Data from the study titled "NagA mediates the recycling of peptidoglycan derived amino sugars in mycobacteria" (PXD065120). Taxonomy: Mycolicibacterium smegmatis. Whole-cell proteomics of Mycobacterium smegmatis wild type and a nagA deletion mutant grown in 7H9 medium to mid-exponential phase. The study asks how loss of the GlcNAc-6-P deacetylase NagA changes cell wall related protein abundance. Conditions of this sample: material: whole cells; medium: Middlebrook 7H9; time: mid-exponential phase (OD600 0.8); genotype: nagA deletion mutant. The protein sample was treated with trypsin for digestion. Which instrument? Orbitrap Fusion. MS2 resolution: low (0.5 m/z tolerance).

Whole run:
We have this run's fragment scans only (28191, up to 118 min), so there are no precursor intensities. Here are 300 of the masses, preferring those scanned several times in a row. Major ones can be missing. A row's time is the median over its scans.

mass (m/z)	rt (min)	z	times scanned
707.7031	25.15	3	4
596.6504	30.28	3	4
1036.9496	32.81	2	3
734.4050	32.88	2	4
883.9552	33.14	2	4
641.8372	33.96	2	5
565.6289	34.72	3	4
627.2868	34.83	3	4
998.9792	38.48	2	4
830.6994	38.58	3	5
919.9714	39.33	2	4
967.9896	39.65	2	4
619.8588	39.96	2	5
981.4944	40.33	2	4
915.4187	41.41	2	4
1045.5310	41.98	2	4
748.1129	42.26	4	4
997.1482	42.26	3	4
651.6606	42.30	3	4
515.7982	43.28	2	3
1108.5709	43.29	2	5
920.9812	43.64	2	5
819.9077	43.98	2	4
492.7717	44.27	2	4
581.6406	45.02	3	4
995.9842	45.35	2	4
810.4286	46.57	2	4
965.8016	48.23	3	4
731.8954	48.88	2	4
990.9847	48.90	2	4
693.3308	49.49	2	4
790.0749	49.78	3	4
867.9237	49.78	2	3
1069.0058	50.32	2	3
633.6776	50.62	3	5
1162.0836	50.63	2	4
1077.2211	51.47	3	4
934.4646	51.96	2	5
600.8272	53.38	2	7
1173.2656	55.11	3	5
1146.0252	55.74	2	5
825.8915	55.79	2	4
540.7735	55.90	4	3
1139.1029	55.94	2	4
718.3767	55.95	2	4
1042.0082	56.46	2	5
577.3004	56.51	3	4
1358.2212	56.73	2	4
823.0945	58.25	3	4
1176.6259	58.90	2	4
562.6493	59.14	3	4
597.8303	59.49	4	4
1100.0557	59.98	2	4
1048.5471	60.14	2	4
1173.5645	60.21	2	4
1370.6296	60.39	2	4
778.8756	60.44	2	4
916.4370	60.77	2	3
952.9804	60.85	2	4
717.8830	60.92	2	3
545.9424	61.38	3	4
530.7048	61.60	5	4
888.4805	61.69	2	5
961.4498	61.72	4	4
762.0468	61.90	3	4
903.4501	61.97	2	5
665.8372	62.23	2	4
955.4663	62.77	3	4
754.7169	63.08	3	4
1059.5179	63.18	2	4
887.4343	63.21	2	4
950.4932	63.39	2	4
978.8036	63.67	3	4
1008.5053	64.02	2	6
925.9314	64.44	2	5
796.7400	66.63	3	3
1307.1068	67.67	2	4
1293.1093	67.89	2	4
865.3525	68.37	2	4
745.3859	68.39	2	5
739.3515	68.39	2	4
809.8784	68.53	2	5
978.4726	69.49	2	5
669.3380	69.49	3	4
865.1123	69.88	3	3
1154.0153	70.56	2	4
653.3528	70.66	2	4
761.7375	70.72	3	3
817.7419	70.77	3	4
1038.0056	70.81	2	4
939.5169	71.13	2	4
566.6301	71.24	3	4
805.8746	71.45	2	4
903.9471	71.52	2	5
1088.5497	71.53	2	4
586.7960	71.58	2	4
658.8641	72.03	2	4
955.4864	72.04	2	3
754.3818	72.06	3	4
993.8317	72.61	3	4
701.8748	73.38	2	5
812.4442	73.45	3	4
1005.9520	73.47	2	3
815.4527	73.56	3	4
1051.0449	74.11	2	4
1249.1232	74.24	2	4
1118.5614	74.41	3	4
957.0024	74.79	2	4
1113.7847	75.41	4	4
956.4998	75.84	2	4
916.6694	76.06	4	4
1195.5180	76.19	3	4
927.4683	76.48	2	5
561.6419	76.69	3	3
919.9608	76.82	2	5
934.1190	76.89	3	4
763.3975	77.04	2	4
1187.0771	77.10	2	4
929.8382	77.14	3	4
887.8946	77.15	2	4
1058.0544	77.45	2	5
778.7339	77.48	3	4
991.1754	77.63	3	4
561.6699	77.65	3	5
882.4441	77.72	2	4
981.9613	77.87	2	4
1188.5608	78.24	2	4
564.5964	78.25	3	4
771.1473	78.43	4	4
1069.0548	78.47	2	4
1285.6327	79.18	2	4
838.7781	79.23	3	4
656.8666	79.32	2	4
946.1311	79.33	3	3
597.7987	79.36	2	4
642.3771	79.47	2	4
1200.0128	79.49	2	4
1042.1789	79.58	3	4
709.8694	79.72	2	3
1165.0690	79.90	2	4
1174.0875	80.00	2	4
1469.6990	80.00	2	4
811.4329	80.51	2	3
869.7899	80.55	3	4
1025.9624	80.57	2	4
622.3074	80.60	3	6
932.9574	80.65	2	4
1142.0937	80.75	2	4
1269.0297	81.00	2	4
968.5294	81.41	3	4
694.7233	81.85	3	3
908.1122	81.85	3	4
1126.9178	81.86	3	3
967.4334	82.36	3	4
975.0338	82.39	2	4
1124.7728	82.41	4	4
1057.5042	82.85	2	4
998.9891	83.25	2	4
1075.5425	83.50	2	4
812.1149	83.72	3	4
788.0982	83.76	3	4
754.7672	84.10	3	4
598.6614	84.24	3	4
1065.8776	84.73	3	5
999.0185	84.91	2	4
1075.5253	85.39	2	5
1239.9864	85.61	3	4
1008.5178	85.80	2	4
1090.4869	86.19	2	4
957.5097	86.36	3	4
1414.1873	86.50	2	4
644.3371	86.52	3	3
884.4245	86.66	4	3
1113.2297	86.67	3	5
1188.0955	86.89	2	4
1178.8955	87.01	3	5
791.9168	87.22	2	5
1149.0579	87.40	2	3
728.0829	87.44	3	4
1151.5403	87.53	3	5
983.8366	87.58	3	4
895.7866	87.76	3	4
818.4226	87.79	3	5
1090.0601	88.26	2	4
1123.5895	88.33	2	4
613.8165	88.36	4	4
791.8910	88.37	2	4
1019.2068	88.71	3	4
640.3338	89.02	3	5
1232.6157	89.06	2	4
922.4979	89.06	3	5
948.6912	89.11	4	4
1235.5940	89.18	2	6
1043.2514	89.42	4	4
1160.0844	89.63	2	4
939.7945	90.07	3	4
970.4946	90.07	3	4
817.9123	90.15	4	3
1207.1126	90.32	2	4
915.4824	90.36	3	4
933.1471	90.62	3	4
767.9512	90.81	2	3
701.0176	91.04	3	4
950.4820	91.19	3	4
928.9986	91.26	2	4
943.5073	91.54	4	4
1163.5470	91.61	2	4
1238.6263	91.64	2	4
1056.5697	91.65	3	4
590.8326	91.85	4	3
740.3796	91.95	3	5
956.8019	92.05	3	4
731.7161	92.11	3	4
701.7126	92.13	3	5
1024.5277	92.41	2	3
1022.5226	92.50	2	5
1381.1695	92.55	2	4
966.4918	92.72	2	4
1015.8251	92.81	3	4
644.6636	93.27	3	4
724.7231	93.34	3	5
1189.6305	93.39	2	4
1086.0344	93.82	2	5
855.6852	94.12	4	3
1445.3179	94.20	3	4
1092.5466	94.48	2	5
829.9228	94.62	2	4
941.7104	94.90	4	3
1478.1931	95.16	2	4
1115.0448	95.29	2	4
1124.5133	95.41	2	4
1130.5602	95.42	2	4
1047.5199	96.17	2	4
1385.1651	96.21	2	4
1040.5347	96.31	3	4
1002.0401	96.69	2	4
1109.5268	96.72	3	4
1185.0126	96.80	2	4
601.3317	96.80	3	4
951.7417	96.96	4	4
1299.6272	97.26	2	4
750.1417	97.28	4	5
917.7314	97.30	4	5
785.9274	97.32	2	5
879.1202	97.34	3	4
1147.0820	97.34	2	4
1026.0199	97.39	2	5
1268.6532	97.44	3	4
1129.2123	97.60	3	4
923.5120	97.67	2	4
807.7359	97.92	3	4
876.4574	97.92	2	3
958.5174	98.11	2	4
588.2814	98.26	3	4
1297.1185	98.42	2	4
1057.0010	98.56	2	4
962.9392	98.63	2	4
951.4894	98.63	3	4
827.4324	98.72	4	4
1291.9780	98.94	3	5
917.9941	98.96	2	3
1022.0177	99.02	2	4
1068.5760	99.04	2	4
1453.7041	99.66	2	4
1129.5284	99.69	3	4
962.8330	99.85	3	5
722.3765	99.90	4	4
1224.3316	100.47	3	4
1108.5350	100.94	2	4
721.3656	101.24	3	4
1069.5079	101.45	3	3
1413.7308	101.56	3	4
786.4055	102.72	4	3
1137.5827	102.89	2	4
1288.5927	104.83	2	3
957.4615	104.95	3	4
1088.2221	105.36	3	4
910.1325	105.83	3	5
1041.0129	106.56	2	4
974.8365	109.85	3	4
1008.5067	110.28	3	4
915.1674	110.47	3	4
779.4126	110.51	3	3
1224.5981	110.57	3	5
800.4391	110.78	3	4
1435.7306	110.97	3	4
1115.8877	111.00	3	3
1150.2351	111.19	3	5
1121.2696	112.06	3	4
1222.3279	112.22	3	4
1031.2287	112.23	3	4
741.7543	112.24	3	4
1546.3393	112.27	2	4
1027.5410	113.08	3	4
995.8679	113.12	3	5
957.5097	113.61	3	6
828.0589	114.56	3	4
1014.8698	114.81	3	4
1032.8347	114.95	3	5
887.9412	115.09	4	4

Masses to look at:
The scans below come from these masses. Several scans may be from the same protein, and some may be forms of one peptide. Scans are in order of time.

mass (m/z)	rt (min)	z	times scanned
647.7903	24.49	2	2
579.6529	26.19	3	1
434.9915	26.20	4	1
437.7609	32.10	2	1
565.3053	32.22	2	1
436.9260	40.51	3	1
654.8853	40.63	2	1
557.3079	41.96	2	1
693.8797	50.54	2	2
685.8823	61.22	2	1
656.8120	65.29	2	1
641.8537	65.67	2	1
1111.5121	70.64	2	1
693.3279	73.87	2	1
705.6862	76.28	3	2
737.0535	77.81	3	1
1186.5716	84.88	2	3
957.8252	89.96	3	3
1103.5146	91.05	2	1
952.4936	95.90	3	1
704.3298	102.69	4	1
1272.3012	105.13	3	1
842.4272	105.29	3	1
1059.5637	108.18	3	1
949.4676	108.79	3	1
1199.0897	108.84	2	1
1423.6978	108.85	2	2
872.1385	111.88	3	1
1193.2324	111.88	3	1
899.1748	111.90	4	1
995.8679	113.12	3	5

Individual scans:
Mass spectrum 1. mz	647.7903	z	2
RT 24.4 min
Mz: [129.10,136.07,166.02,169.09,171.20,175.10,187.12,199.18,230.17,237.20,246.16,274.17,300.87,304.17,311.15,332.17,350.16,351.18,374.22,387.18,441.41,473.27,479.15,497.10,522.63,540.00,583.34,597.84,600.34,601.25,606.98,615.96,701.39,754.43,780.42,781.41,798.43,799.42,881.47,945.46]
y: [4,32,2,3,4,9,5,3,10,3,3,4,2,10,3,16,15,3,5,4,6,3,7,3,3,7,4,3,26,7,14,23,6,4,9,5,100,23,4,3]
Candidate sequences:
1. EGYM[+15.9949]PTPEQAR	99%
Explained peaks:
| m/z | ion |
|---|---|
| 136.07 | imm(Y) |
| 169.09 | b2-H2O |
| 175.10 | y1 |
| 187.12 | b2 |
| 246.16 | y2 |
| 300.87 | y5(2+) |
| 332.17 | b3-H2O |
| 350.16 | b3 |
| 374.22 | y3 |
| 473.27 | y8(2+) |
| 479.15 | b4-H2O |
| 497.10 | b4 |
| 600.34 | y5 |
| 601.25 | y5 13C |
| 701.39 | y6 |
| 780.42 | y7-H2O |
| 798.43 | y7 |
| 799.42 | y7 13C |
| 945.46 | y8 |

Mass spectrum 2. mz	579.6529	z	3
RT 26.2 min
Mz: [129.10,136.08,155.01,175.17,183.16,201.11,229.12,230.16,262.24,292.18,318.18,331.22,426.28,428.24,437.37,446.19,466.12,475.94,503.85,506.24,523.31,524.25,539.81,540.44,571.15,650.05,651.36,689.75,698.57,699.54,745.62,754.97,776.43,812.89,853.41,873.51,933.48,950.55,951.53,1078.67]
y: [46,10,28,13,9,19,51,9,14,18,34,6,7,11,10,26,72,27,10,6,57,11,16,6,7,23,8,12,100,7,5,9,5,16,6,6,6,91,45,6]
Candidate sequences:
1. IDLPGYKPTTKPHNR	99%
Explained peaks:
| m/z | ion |
|---|---|
| 136.08 | imm(Y) |
| 175.17 | y1 |
| 201.11 | a2 |
| 229.12 | b2 |
| 262.24 | y4(2+) |
| 426.28 | y3 |
| 466.12 | y12(3+) |
| 475.94 | y8(2+) |
| 503.85 | y13(3+) |
| 506.24 | y4-NH3 |
| 523.31 | y4 |
| 524.25 | y4 13C |
| 539.81 | y9(2+) |
| 650.05 | y11(2+) |
| 651.36 | y5 |
| 689.75 | y12-H2O(2+) or y12-NH3(2+) |
| 698.57 | y12(2+) |
| 754.97 | y13(2+) |
| 812.89 | y14(2+) |
| 853.41 | y7 |
| 933.48 | y8-NH3 |
| 950.55 | y8 |
| 951.53 | y8 13C |
| 1078.67 | y9 |

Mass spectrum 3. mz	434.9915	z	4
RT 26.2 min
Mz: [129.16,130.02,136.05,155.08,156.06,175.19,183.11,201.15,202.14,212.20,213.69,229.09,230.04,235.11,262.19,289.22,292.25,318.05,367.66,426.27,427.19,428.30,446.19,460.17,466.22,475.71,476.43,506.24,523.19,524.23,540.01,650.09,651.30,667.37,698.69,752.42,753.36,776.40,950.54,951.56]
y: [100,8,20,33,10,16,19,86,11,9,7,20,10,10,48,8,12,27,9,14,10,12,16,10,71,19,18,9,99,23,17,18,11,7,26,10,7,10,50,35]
The same neutral mass as scan 2, at another charge and at about the same time. Recurring here: that scan's y4, y4(2+), y8, y8(2+), y9(2+), y11(2+), y12(2+) and y12(3+).
Candidate sequences:
1. IDLPGYKPTTKPHNR	99%
Explained peaks:
| m/z | ion |
|---|---|
| 136.05 | imm(Y) |
| 175.19 | y1 |
| 201.15 | a2 |
| 213.69 | y3(2+) |
| 229.09 | b2 |
| 262.19 | y4(2+) |
| 289.22 | y2 |
| 426.27 | y3 |
| 466.22 | y12(3+) |
| 475.71 | y8(2+) |
| 506.24 | y4-NH3 |
| 523.19 | y4 |
| 524.23 | y4 13C |
| 540.01 | y9(2+) |
| 650.09 | y11(2+) |
| 698.69 | y12(2+) |
| 752.42 | y6 |
| 950.54 | y8 |
| 951.56 | y8 13C |

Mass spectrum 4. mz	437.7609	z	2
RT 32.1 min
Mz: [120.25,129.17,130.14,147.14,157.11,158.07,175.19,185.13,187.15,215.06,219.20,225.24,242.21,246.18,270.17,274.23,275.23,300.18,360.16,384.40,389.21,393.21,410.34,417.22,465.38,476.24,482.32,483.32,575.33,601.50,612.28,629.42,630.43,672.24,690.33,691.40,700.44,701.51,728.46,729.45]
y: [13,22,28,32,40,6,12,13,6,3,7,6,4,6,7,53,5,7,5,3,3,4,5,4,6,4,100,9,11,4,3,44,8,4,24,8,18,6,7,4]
Candidate sequences:
1. RIPDFVK	99%
Explained peaks:
| m/z | ion |
|---|---|
| 120.25 | imm(F) |
| 129.17 | a1 or y1-H2O |
| 130.14 | y1-NH3 |
| 147.14 | y1 |
| 242.21 | a2 |
| 246.18 | y2 |
| 270.17 | b2 |
| 393.21 | y3 |
| 465.38 | b4-NH3 |
| 482.32 | b4 |
| 483.32 | b4 13C |
| 612.28 | b5-NH3 |
| 629.42 | b5 |
| 630.43 | b5 13C |
| 700.44 | y6-H2O or a6 |
| 728.46 | b6 |
| 729.45 | b6 13C |

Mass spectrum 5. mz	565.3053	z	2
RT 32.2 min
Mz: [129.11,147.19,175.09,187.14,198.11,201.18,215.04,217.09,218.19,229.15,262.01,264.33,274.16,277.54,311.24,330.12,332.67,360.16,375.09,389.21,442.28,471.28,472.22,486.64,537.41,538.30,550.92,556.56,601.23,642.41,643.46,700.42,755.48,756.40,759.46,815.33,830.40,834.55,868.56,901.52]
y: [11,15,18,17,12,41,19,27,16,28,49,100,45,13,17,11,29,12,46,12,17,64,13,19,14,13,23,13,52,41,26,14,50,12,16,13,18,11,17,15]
Candidate sequences:
1. M[+15.9949]NIIGNPGVAK	99%
Explained peaks:
| m/z | ion |
|---|---|
| 129.11 | y1-H2O |
| 147.19 | y1 |
| 201.18 | y2-NH3 |
| 218.19 | y2 |
| 262.01 | b2 |
| 375.09 | b3 |
| 471.28 | y5 |
| 472.22 | y5 13C |
| 556.56 | p-H2O(2+) |
| 642.41 | y7 |
| 755.48 | y8 |
| 868.56 | y9 |

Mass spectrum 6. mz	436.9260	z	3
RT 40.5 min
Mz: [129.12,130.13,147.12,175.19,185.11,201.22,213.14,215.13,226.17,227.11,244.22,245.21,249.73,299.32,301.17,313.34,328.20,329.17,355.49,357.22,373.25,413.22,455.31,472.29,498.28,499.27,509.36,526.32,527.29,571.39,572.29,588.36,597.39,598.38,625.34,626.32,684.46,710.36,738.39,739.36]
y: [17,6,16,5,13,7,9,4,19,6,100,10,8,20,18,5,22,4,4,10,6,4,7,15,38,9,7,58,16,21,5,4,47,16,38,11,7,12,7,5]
Candidate sequences:
1. SGRPGAVLVDIPK	99%
Explained peaks:
| m/z | ion |
|---|---|
| 129.12 | y1-H2O |
| 147.12 | y1 |
| 226.17 | y2-H2O |
| 244.22 | y2 |
| 301.17 | b3 |
| 313.34 | b7(2+) |
| 357.22 | y3 |
| 472.29 | y4 |
| 526.32 | b6 |
| 527.29 | b6 13C |
| 571.39 | y5 |
| 572.29 | y5 13C |
| 625.34 | b7 |
| 626.32 | b7 13C |
| 684.46 | y6 |
| 738.39 | b8 |

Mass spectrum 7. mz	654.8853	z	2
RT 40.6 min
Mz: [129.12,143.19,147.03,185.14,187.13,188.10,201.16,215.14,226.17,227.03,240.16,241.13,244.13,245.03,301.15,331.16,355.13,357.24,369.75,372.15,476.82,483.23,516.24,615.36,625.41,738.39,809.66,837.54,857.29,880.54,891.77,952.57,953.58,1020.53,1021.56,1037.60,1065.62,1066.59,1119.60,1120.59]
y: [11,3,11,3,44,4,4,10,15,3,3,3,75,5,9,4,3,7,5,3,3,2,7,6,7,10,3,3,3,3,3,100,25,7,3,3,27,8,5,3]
The same neutral mass as scan 6, at another charge and at about the same time. The peaks in common include that scan's b3, b7, b8, y1, y2 and y3.
Candidate sequences:
1. SGRPGAVLVDIPK	99%
Explained peaks:
| m/z | ion |
|---|---|
| 129.12 | y1-H2O |
| 147.03 | y1 |
| 226.17 | y2-H2O |
| 244.13 | y2 |
| 301.15 | b3 |
| 357.24 | y3 |
| 369.75 | b8(2+) |
| 625.41 | b7 |
| 738.39 | b8 |
| 952.57 | b10 |
| 953.58 | b10 13C |
| 1037.60 | a11 |
| 1065.62 | b11 |
| 1066.59 | b11 13C |

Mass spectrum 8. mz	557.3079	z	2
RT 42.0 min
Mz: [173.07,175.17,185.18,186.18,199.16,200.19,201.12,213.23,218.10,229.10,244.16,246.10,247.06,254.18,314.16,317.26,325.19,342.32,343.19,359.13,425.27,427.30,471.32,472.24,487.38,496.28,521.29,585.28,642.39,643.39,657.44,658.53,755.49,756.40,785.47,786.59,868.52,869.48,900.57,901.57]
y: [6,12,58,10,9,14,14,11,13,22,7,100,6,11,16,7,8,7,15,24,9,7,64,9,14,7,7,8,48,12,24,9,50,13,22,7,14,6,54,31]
Relative to scan 5, the neutral mass is about 15.99 Da lighter. Recurring here: that scan's y5, y7, y8 and y9. Shifted by that mass: that scan's b2 to 246.10, b3 to 359.13.
Candidate sequences:
1. MNIIGNPGVAK	99%
Explained peaks:
| m/z | ion |
|---|---|
| 200.19 | y2-H2O |
| 218.10 | a2 or y2 |
| 229.10 | b2-NH3 |
| 246.10 | b2 |
| 317.26 | y3 |
| 342.32 | b3-NH3 |
| 359.13 | b3 |
| 471.32 | y5 |
| 472.24 | b4 |
| 585.28 | y6 |
| 642.39 | y7 |
| 755.49 | y8 |
| 756.40 | y8 13C |
| 868.52 | y9 |
| 869.48 | y9 13C |

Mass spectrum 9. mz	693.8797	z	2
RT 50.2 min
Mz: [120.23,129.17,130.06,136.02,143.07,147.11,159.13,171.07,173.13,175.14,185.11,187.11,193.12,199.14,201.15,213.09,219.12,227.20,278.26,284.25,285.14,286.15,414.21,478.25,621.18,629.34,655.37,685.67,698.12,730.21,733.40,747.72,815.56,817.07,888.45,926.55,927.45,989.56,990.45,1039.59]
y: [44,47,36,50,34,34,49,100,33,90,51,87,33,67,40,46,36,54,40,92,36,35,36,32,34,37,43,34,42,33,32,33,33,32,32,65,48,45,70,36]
Candidate sequences:
1. VALINNGNLGM[+15.9949]VR	90%
Explained peaks:
| m/z | ion |
|---|---|
| 143.07 | a2 |
| 171.07 | b2 |
| 175.14 | y1 |
| 284.25 | b3 |
| 478.25 | y4 |
| 990.45 | y9 |

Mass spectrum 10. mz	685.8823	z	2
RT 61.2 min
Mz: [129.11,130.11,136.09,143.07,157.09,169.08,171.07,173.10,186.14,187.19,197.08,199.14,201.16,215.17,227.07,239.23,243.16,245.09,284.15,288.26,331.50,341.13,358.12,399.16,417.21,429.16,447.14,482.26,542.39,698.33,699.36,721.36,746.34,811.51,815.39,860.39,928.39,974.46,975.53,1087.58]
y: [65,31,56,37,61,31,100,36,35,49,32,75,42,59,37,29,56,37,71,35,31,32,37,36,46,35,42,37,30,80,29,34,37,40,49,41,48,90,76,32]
Relative to scan 9, the neutral mass is about 15.99 Da lighter. Recurring here: that scan's b2 and b3. Moved by the same mass: that scan's y9 to 974.46.
Candidate sequences:
1. VALINNGNLGMVR	90%
Explained peaks:
| m/z | ion |
|---|---|
| 143.07 | a2 |
| 157.09 | y1-H2O |
| 171.07 | b2 |
| 284.15 | b3 |
| 746.34 | y7 |
| 860.39 | y8 |
| 974.46 | y9 |
| 1087.58 | y10 |

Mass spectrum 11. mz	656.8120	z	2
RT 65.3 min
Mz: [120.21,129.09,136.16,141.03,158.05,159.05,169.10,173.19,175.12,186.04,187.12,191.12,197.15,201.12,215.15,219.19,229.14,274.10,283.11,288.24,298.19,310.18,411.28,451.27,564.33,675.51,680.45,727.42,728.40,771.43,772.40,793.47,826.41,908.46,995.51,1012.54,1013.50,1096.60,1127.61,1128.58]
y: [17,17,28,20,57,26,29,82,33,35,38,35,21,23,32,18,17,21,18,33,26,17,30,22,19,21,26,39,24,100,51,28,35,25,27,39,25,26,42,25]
Candidate sequences:
1. NADGEVYFELR	99%
Explained peaks:
| m/z | ion |
|---|---|
| 120.21 | imm(F) |
| 136.16 | imm(Y) |
| 158.05 | a2 |
| 169.10 | b2-NH3 |
| 175.12 | y1 |
| 186.04 | b2 |
| 283.11 | b3-H2O |
| 288.24 | y2 |
| 564.33 | y4 |
| 727.42 | y5 |
| 728.40 | y5 13C |
| 826.41 | y6 |
| 995.51 | y8-NH3 |
| 1012.54 | y8 |
| 1013.50 | y8 13C |
| 1127.61 | y9 |
| 1128.58 | y9 13C |

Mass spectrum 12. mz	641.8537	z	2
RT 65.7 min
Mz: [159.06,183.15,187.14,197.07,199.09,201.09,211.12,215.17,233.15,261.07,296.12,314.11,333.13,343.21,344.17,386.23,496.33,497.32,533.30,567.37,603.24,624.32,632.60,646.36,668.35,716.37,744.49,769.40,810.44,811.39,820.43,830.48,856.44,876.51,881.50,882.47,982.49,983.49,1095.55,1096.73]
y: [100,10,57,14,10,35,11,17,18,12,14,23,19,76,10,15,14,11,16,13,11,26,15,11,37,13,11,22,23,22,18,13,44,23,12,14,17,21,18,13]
Candidate sequences:
1. EALLSTPLDPAR	99%
Explained peaks:
| m/z | ion |
|---|---|
| 183.15 | b2-H2O |
| 201.09 | b2 |
| 296.12 | b3-H2O |
| 314.11 | b3 |
| 343.21 | y3 |
| 496.33 | b5-H2O |
| 668.35 | y6 |
| 769.40 | y7 |
| 856.44 | y8 |

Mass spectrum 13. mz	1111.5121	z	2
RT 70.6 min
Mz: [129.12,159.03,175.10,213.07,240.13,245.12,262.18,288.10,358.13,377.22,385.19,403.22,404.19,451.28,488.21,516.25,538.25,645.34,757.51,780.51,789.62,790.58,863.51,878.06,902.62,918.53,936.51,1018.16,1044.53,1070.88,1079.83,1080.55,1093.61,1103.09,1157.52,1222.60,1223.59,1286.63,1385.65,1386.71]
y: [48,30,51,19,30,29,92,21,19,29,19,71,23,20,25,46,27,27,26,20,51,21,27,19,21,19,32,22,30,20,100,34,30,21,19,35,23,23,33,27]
Candidate sequences:
1. SAEDLEKYETEM[+15.9949]ELSLYR	99%
Explained peaks:
| m/z | ion |
|---|---|
| 159.03 | b2 |
| 175.10 | y1 |
| 288.10 | b3 |
| 385.19 | b4-H2O |
| 403.22 | b4 |
| 404.19 | b4 13C |
| 451.28 | y3 |
| 488.21 | a5 |
| 516.25 | b5 |
| 538.25 | y4 |
| 645.34 | b6 |
| 780.51 | y6 |
| 789.62 | y12(2+) |
| 918.53 | b8-H2O |
| 936.51 | b8 |
| 1157.52 | y9 |
| 1286.63 | y10 |

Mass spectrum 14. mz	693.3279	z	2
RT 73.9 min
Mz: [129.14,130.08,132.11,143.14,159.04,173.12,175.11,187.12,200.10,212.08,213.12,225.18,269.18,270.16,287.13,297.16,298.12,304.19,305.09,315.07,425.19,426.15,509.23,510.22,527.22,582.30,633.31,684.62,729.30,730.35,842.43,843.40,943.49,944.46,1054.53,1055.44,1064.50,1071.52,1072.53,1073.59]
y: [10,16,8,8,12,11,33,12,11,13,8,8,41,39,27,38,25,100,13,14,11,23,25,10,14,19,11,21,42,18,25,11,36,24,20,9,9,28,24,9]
Candidate sequences:
1. QWQTLFYDER	99%
Explained peaks:
| m/z | ion |
|---|---|
| 159.04 | imm(W) |
| 175.11 | y1 |
| 287.13 | a2 or y2-NH3 |
| 297.16 | b2-H2O |
| 304.19 | y2 |
| 315.07 | b2 |
| 425.19 | b3-H2O |
| 426.15 | b3-NH3 |
| 527.22 | b4-NH3 |
| 582.30 | y4 |
| 684.62 | p-H2O(2+) |
| 729.30 | y5 |
| 730.35 | y5 13C |
| 842.43 | y6 |
| 843.40 | y6 13C |
| 943.49 | y7 |
| 944.46 | y7 13C |
| 1054.53 | y8-NH3 or a8 |
| 1064.50 | b8-H2O |
| 1071.52 | y8 |
| 1072.53 | y8 13C |

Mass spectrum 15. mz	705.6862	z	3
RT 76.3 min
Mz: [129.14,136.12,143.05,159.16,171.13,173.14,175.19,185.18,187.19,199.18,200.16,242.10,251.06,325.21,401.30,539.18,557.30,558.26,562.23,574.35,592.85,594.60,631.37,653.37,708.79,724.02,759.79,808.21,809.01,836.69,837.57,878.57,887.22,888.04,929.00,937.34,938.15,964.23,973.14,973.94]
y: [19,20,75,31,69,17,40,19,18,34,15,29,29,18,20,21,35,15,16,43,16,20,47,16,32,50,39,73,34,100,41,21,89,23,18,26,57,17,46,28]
Candidate sequences:
1. GLATTGPAWLFC[+57.0215]PADRPER	99%
Explained peaks:
| m/z | ion |
|---|---|
| 143.05 | a2 |
| 159.16 | imm(W) |
| 171.13 | b2 |
| 175.19 | y1 |
| 242.10 | b3 |
| 325.21 | b4-H2O |
| 401.30 | y3 |
| 539.18 | y13(3+) or y4-H2O |
| 557.30 | y4 |
| 574.35 | y9(2+) |
| 724.02 | y11(2+) |
| 759.79 | y12(2+) |
| 808.21 | y13(2+) |
| 836.69 | y14(2+) |
| 887.22 | y15(2+) |
| 937.34 | y16(2+) |
| 973.14 | y17(2+) |

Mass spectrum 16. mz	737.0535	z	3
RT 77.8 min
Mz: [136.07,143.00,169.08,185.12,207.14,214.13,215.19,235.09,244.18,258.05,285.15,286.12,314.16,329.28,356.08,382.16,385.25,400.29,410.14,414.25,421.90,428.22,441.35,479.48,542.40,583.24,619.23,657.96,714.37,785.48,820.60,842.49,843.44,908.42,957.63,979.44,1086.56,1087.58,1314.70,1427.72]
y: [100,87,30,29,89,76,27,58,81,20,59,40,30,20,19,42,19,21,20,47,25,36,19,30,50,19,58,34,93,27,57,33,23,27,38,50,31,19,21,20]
Candidate sequences:
1. AAAAADVVILDLEDGAGDKPAAR	99%
Explained peaks:
| m/z | ion |
|---|---|
| 143.00 | b2 |
| 214.13 | b3 |
| 285.15 | b4 |
| 329.28 | y6(2+) |
| 356.08 | b5 |
| 414.25 | y4 |
| 421.90 | y9(2+) |
| 479.48 | y10(2+) |
| 542.40 | y5 |
| 657.96 | y13(2+) |
| 714.37 | y7 |
| 785.48 | y8 |
| 820.60 | y16(2+) |
| 842.49 | y9 |
| 957.63 | y10 |
| 1086.56 | y11 |
| 1087.58 | y11 13C |
| 1314.70 | y13 |
| 1427.72 | y14 |

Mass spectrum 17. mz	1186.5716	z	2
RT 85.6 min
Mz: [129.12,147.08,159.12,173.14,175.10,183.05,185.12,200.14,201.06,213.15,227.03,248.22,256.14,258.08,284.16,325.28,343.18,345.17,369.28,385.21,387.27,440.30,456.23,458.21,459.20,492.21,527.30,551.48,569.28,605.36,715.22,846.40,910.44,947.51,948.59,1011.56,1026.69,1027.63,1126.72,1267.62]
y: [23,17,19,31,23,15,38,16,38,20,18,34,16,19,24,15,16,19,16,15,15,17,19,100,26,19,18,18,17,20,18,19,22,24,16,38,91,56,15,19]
Candidate sequences:
1. SLIGTDAFQEADITGM[+15.9949]TM[+15.9949]PITK	90%
Explained peaks:
| m/z | ion |
|---|---|
| 129.12 | y1-H2O |
| 147.08 | y1 |
| 173.14 | a2 |
| 183.05 | b2-H2O |
| 201.06 | b2 |
| 248.22 | y2 |
| 343.18 | a4 or y3-H2O |
| 440.30 | y4-H2O |
| 458.21 | y4 |
| 459.20 | y4 13C |
| 569.28 | b6-H2O |
| 605.36 | y5 |
| 910.44 | y8 |
| 1011.56 | y9 |

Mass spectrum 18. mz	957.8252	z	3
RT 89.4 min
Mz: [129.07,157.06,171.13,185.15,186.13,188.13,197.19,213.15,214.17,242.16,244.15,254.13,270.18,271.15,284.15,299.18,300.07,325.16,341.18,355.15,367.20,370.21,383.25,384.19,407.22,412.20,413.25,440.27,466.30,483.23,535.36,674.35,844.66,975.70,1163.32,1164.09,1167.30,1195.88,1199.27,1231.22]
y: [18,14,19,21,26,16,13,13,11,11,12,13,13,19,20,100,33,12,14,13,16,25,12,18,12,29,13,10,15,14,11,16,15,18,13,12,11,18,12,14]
Candidate sequences:
1. LGQIAGPDAVYVAGVGQHQM[+15.9949]WAAQFIK	90%
Explained peaks:
| m/z | ion |
|---|---|
| 129.07 | y1-H2O |
| 171.13 | b2 |
| 242.16 | y2-H2O or b5(2+) |
| 271.15 | a3 |
| 299.18 | b3 |
| 384.19 | a4 |
| 407.22 | y3 |
| 412.20 | b4 |
| 466.30 | b5-NH3 |
| 483.23 | b5 |
| 535.36 | y4 |
| 844.66 | y15(2+) |
| 975.70 | y17(2+) |

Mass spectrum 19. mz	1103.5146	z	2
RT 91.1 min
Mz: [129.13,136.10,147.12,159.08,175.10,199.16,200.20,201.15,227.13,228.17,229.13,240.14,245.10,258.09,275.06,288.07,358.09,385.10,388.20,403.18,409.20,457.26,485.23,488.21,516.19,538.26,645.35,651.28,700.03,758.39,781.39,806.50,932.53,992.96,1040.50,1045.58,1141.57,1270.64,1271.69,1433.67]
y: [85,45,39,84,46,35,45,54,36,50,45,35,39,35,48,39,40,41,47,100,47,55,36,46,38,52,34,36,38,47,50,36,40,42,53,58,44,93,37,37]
Compared with scan 13, the neutral mass is about 15.99 Da lighter. Shared peaks include that scan's b2, b3, b4, b5, b6, y1 and y4. Shifted by that mass, divided by the ion's charge: that scan's y9 to 1141.57, y10 to 1270.64, y12(2+) to 781.39.
Candidate sequences:
1. SAEDLEKYETEMELSLYR	99%
Explained peaks:
| m/z | ion |
|---|---|
| 136.10 | imm(Y) |
| 159.08 | b2 |
| 175.10 | y1 |
| 288.07 | b3 |
| 385.10 | b4-H2O |
| 403.18 | b4 |
| 488.21 | a5 |
| 516.19 | b5 |
| 538.26 | y4 |
| 645.35 | b6 |
| 651.28 | y5 |
| 781.39 | y12(2+) |
| 1040.50 | y8 |
| 1141.57 | y9 |
| 1270.64 | y10 |
| 1271.69 | y10 13C |
| 1433.67 | y11 |

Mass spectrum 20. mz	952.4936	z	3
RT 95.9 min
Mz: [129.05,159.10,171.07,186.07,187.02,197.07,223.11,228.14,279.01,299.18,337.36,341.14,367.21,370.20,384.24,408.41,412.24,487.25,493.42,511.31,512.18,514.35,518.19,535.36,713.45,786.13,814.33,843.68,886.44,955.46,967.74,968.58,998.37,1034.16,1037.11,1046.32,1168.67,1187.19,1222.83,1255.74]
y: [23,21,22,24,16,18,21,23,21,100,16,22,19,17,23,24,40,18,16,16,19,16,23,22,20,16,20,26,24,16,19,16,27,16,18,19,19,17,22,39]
Compared with scan 18, this peptide measures about 15.99 Da lighter. Recurring here: that scan's b2, b3, b4 and y4. Shifted by that mass, divided by the ion's charge: that scan's y17(2+) to 967.74.
Candidate sequences:
1. LGQIAGPDAVYVAGVGQHQMWAAQFIK	90%
Explained peaks:
| m/z | ion |
|---|---|
| 129.05 | y1-H2O |
| 159.10 | imm(W) |
| 171.07 | b2 |
| 299.18 | b3 |
| 384.24 | a4 |
| 412.24 | b4 |
| 535.36 | y4 |
| 886.44 | y16(2+) |
| 967.74 | y17(2+) |
| 1187.19 | y22(2+) |
| 1222.83 | y23(2+) |
| 1255.74 | b13 |

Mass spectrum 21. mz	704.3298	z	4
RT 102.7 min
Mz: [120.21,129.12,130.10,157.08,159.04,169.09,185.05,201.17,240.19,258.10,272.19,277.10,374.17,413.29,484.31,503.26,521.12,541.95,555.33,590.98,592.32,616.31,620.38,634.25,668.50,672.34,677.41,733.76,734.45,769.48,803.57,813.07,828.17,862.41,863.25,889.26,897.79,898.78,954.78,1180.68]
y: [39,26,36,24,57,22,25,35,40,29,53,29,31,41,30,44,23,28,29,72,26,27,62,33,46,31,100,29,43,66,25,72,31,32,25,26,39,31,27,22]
Candidate sequences:
1. EDFELWSLAVSAINGC[+57.0215]GHC[+57.0215]LAAHEK	99%
Explained peaks:
| m/z | ion |
|---|---|
| 120.21 | imm(F) |
| 129.12 | y1-H2O |
| 159.04 | imm(W) |
| 258.10 | y2-H2O |
| 374.17 | b3-H2O |
| 413.29 | y3 |
| 484.31 | y4 |
| 503.26 | b4-H2O |
| 521.12 | b4 |
| 555.33 | y5 |
| 616.31 | b5-H2O |
| 620.38 | y11(2+) |
| 634.25 | b5 |
| 668.50 | y6 |
| 677.41 | y12(2+) |
| 733.76 | y13(2+) |
| 769.48 | y14(2+) |
| 813.07 | y15(2+) |
| 828.17 | y7 |
| 862.41 | y16(2+) |
| 889.26 | y17-H2O(2+) or b7-H2O |
| 897.79 | y17(2+) |
| 954.78 | y18(2+) |

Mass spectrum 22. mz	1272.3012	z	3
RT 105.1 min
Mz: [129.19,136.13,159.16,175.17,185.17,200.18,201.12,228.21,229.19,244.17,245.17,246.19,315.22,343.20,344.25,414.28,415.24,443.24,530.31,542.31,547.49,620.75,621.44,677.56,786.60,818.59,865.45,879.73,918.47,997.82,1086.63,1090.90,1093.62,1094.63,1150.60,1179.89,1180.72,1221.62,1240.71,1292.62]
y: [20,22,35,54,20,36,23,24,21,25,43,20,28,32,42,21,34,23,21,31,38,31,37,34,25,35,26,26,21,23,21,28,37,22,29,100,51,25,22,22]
Candidate sequences:
1. AINDRPVVIDFIVGADAQVWPM[+15.9949]VAAGTGNDEIM[+15.9949]AAR	90%
Explained peaks:
| m/z | ion |
|---|---|
| 159.16 | imm(W) |
| 175.17 | y1 |
| 185.17 | b2 |
| 228.21 | y2-H2O |
| 246.19 | y2 |
| 414.28 | b4 |
| 542.31 | a5 |
| 547.49 | b10(2+) or y10(2+) |
| 620.75 | b11(2+) |
| 677.56 | b12(2+) |
| 818.59 | y16(2+) |
| 865.45 | b8 |
| 918.47 | y8-NH3 |
| 997.82 | b19(2+) |
| 1090.90 | b20(2+) |
| 1093.62 | b10 or y10 |
| 1150.60 | y11 |
| 1221.62 | y12 |
| 1240.71 | b11 |
| 1292.62 | y13 |

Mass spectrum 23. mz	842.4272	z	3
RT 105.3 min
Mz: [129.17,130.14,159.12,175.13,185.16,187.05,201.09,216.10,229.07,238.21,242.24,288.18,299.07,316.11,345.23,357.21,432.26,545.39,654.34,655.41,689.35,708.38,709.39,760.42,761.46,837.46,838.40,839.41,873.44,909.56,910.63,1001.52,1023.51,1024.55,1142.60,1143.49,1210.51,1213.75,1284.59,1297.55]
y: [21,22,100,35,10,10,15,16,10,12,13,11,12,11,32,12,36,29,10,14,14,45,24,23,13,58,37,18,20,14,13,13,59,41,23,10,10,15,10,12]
Candidate sequences:
1. KTGTTAEALQLDSWWEYLSGIR	99%
Explained peaks:
| m/z | ion |
|---|---|
| 159.12 | imm(W) |
| 175.13 | y1 |
| 288.18 | y2 |
| 345.23 | y3 |
| 432.26 | y4 |
| 545.39 | y5 |
| 689.35 | b7 |
| 708.38 | y6 |
| 709.39 | y6 13C |
| 760.42 | b8 |
| 761.46 | b8 13C |
| 837.46 | y7 |
| 838.40 | y7 13C |
| 873.44 | b9 |
| 909.56 | b16(2+) |
| 1001.52 | b10 |
| 1023.51 | y8 |
| 1024.55 | y8 13C |

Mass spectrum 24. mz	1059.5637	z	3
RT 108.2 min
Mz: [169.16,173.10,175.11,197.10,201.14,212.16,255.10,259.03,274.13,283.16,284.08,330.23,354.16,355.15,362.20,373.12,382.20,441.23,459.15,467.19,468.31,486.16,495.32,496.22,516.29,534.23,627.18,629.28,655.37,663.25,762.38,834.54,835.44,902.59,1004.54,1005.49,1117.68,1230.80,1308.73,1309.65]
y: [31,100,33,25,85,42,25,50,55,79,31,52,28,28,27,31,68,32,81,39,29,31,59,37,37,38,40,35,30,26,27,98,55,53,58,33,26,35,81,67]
Candidate sequences:
1. SLEEIGVDTIFGIPGGAVLPVYDPLFDSKK	60%
Explained peaks:
| m/z | ion |
|---|---|
| 173.10 | a2 |
| 201.14 | b2 |
| 330.23 | b3 |
| 362.20 | y3 |
| 441.23 | b4-H2O |
| 459.15 | b4 |
| 629.28 | b6 |
| 834.54 | y7 |
| 835.44 | y7 13C |
| 1308.73 | y11 |
| 1309.65 | y11 13C |

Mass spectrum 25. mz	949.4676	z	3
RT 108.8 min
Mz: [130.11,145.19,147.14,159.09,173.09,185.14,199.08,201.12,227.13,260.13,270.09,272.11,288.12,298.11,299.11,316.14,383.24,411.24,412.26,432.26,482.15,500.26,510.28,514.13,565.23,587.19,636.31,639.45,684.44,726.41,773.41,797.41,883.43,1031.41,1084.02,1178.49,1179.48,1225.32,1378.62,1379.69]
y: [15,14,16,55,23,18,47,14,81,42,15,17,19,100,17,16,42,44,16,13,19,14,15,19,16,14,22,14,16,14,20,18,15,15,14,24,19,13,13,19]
Candidate sequences:
1. ATPEALVESALWEASLFEEHGFGDIK	90%
Explained peaks:
| m/z | ion |
|---|---|
| 130.11 | y1-NH3 |
| 147.14 | y1 |
| 159.09 | imm(W) |
| 173.09 | b2 |
| 260.13 | y2 |
| 270.09 | b3 |
| 432.26 | y4 |
| 565.23 | b6-H2O |
| 636.31 | y6 |
| 773.41 | y7 |
| 1031.41 | y9 |
| 1178.49 | y10 |
| 1179.48 | y10 13C |
| 1378.62 | y12 |

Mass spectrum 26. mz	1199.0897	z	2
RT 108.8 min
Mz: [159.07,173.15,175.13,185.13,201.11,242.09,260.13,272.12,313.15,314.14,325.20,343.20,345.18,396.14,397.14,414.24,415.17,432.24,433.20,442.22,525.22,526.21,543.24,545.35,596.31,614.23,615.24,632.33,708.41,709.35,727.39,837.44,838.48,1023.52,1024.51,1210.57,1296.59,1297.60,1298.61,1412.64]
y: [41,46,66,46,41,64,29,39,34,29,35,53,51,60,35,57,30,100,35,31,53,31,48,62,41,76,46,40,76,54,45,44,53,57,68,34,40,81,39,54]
Against scan 23, this peptide measures about 128.09 Da lighter. Shared peaks include scan 23's y1, y3, y5, y6, y7 and y8. Moved by the same mass: scan 23's b8 to 632.33 (b7 here).
Candidate sequences:
1. TGTTAEALQLDSWWEYLSGIR	98%
Explained peaks:
| m/z | ion |
|---|---|
| 175.13 | y1 |
| 242.09 | b3-H2O |
| 260.13 | b3 |
| 343.20 | b4-H2O |
| 345.18 | y3 |
| 414.24 | b5-H2O |
| 432.24 | y4 or b5 |
| 543.24 | b6-H2O |
| 545.35 | y5 |
| 614.23 | b7-H2O |
| 632.33 | b7 |
| 708.41 | y6 |
| 727.39 | b8-H2O |
| 837.44 | y7 |
| 1023.52 | y8 |
| 1296.59 | y10 |

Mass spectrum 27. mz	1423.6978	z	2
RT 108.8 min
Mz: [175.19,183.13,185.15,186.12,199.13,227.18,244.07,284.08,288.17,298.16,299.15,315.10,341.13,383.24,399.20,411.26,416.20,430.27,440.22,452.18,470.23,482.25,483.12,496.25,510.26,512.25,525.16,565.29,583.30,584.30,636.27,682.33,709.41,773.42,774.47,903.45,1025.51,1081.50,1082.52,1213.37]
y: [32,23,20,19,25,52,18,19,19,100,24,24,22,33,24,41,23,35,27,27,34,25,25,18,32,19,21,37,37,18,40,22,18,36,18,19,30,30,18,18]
Candidate sequences:
1. ATPEALVESALWEASLFEEHGFGDIK	90%
Explained peaks:
| m/z | ion |
|---|---|
| 399.20 | b4 |
| 452.18 | b5-H2O |
| 470.23 | b5 |
| 565.29 | b6-H2O |
| 583.30 | b6 |
| 584.30 | b6 13C |
| 636.27 | y6 |
| 682.33 | b7 |
| 773.42 | y7 |
| 774.47 | y7 13C |

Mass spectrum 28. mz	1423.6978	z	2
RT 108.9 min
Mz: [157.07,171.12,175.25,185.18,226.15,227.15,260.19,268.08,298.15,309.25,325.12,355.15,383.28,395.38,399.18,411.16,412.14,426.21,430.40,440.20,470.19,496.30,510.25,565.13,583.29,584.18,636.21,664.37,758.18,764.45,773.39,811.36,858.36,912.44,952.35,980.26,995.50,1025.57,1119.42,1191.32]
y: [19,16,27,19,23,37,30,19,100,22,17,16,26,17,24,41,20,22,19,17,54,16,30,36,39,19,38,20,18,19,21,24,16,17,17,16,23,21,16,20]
The same precursor as scan 27 and at about the same time. Recurring here: that scan's b4, b5, b6, y6 and y7.
Candidate sequences:
1. ATPEALVESALWEASLFEEHGFGDIK	90%
Explained peaks:
| m/z | ion |
|---|---|
| 260.19 | y2 |
| 399.18 | b4 |
| 470.19 | b5 |
| 583.29 | b6 |
| 584.18 | b6 13C |
| 636.21 | y6 |
| 664.37 | b7-H2O |
| 773.39 | y7 |
| 811.36 | b8 |

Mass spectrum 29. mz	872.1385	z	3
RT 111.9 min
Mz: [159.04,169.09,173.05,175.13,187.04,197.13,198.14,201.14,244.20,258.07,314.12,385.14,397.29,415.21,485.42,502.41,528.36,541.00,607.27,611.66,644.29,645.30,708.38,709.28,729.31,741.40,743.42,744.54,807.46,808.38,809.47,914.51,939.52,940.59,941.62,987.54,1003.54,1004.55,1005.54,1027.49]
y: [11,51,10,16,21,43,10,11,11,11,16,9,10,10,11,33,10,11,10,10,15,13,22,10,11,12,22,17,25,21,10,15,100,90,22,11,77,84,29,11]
Candidate sequences:
1. GEATAELLELAELTGIPVVTTLM[+15.9949]AR	90%
Explained peaks:
| m/z | ion |
|---|---|
| 159.04 | a2 |
| 169.09 | b2-H2O |
| 175.13 | y1 |
| 187.04 | b2 |
| 197.13 | y3(2+) |
| 258.07 | b3 |
| 502.41 | y9(2+) |
| 607.27 | y5 |
| 644.29 | a7 |
| 708.38 | y6 |
| 709.28 | y6 13C |
| 807.46 | y7 |
| 914.51 | b9 |
| 1003.54 | y9 |
| 1004.55 | b20(2+) |
| 1027.49 | b10 |

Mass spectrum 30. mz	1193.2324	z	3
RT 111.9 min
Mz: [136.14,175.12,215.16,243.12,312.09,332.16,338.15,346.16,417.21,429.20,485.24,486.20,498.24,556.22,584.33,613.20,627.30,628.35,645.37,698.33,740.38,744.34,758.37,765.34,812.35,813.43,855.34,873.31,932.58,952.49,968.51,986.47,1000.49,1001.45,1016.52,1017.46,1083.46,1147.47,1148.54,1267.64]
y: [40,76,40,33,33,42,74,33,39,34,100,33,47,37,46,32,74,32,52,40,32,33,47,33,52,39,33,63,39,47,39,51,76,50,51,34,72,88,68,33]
Candidate sequences:
1. EISEDALDILSEEAYNAALGAAAIM[+15.9949]GMNNVFYR	50%
2. EISEDALDILSEEAYNAALGAAAIMGM[+15.9949]NNVFYR	40%
The fragments leave the site open.
Explained peaks (top candidate):
| m/z | ion |
|---|---|
| 136.14 | imm(Y) |
| 175.12 | y1 |
| 215.16 | a2 |
| 243.12 | b2 |
| 338.15 | y2 |
| 485.24 | y3 |
| 486.20 | y3 13C |
| 556.22 | b5-H2O |
| 584.33 | y4 |
| 627.30 | b6-H2O |
| 628.35 | b6-H2O 13C |
| 645.37 | b6 |
| 698.33 | y5 |
| 740.38 | b7-H2O |
| 758.37 | b7 |
| 812.35 | y6 |
| 855.34 | b8-H2O |
| 873.31 | b8 |
| 932.58 | b17(2+) |
| 986.47 | b9 |
| 1000.49 | y8 |
| 1001.45 | y8 13C |
| 1147.47 | y9 |
| 1148.54 | y9 13C |

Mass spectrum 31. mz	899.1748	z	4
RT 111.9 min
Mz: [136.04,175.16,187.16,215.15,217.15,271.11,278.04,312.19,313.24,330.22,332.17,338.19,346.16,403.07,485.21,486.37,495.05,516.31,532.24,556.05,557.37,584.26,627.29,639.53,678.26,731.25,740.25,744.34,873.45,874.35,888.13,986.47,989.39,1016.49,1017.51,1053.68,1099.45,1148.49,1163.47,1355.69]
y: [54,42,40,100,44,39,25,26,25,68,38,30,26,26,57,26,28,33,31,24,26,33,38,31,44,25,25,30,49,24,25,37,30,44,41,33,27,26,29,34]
Candidate sequences:
1. EISEDALDILSEEAYNAALGAAAIM[+15.9949]GM[+15.9949]NNVFYR	90%
Explained peaks:
| m/z | ion |
|---|---|
| 136.04 | imm(Y) |
| 175.16 | y1 |
| 215.15 | a2 |
| 312.19 | b3-H2O |
| 330.22 | b3 |
| 338.19 | y2 |
| 485.21 | y3 |
| 584.26 | y4 |
| 627.29 | b6-H2O |
| 740.25 | b7-H2O |
| 873.45 | b8 |
| 874.35 | b8 13C |
| 888.13 | b16-H2O(2+) |
| 986.47 | b9 |
| 1016.49 | y8 |
| 1099.45 | b10 |
| 1163.47 | y9 |

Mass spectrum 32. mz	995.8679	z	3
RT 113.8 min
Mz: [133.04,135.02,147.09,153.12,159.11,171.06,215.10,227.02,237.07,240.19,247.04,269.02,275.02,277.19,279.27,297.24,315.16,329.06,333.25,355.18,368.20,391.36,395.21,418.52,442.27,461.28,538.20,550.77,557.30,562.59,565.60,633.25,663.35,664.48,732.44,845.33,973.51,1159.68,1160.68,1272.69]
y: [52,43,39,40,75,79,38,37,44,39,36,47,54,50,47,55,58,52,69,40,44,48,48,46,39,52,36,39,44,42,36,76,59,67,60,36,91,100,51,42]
Candidate sequences:
1. LNLGSIANTTELTEQQLWGALVATAAATK	90%
Explained peaks:
| m/z | ion |
|---|---|
| 147.09 | y1 |
| 159.11 | imm(W) |
| 461.28 | y5 |
| 633.25 | y7 |
| 732.44 | y8 |
| 973.51 | y11 |
| 1159.68 | y12 |
| 1160.68 | y12 13C |
| 1272.69 | y13 |

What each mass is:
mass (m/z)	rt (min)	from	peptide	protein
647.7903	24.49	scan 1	EGYM[+15.9949]PTPEQAR	Citrate lyase (Beta subunit) (I7G5V7)
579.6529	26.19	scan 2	IDLPGYKPTTKPHNR	ilvB
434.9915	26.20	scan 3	IDLPGYKPTTKPHNR	ilvB
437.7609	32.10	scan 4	RIPDFVK	ilvB
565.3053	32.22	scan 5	M[+15.9949]NIIGNPGVAK	ahpD
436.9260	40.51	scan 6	SGRPGAVLVDIPK	ilvB
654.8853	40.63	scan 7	SGRPGAVLVDIPK	ilvB
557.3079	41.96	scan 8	MNIIGNPGVAK	ahpD
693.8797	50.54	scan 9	VALINNGNLGM[+15.9949]VR	ilvB
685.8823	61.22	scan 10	VALINNGNLGMVR	ilvB
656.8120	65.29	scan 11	NADGEVYFELR	DUF2469 family protein (I7FBG0)
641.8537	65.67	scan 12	EALLSTPLDPAR	Citrate lyase (Beta subunit) (I7G5V7)
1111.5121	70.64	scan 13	SAEDLEKYETEM[+15.9949]ELSLYR	DUF2469 family protein (I7FBG0)
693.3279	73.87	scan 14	QWQTLFYDER	ilvB
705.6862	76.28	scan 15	GLATTGPAWLFC[+57.0215]PADRPER	Citrate lyase (Beta subunit) (I7G5V7)
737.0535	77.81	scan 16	AAAAADVVILDLEDGAGDKPAAR	Citrate lyase (Beta subunit) (I7G5V7)
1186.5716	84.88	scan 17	SLIGTDAFQEADITGM[+15.9949]TM[+15.9949]PITK	ilvB
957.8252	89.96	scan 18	LGQIAGPDAVYVAGVGQHQM[+15.9949]WAAQFIK	ilvB
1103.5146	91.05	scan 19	SAEDLEKYETEMELSLYR	DUF2469 family protein (I7FBG0)
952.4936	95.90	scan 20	LGQIAGPDAVYVAGVGQHQMWAAQFIK	ilvB
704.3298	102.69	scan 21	EDFELWSLAVSAINGC[+57.0215]GHC[+57.0215]LAAHEK	ahpD
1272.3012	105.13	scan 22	AINDRPVVIDFIVGADAQVWPM[+15.9949]VAAGTGNDEIM[+15.9949]AAR	ilvB
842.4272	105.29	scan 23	KTGTTAEALQLDSWWEYLSGIR	ilvB
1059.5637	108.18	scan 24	SLEEIGVDTIFGIPGGAVLPVYDPLFDSKK (uncertain)	ilvB, if the peptide is right
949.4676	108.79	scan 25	ATPEALVESALWEASLFEEHGFGDIK	ispG
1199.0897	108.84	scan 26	TGTTAEALQLDSWWEYLSGIR	ilvB
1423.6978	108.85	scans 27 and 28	ATPEALVESALWEASLFEEHGFGDIK	ispG
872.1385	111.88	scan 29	GEATAELLELAELTGIPVVTTLM[+15.9949]AR	ilvB
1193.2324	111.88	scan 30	EISEDALDILSEEAYNAALGAAAIM[+15.9949]GMNNVFYR (site uncertain)	ahpD
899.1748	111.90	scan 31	EISEDALDILSEEAYNAALGAAAIM[+15.9949]GM[+15.9949]NNVFYR	ahpD
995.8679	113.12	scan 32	LNLGSIANTTELTEQQLWGALVATAAATK	ahpD

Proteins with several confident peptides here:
- Scans 1, 12, 15 and 16: 4 peptides of Citrate lyase (Beta subunit) (MSMEI_4596, I7G5V7). These scans cover residues 2-20, 24-58 and 217-227 of its 269 residues.
- Scans 2, 3, 4, 6, 7, 9, 10, 14, 17, 18, 20, 22, 23, 26 and 29: 11 peptides of Acetolactate synthase (ilvB, I7FZV4). These scans cover residues 139-160, 184-196, 211-225, 251-275, 368-389, 413-439, 502-524, 536-542 and 569-604 of its 618 residues. Scan 24 may belong here too.
- Scans 5, 8, 21, 30, 31 and 32: 4 peptides of Alkyl hydroperoxide reductase AhpD (ahpD, Q50441). These scans cover residues 19-47, 54-86 and 104-139 of its 177 residues.
- Scans 11, 13 and 19: 2 peptides of DUF2469 family protein (MSMEI_2382, I7FBG0). These scans cover residues 2-19 and 50-60 of its 101 residues.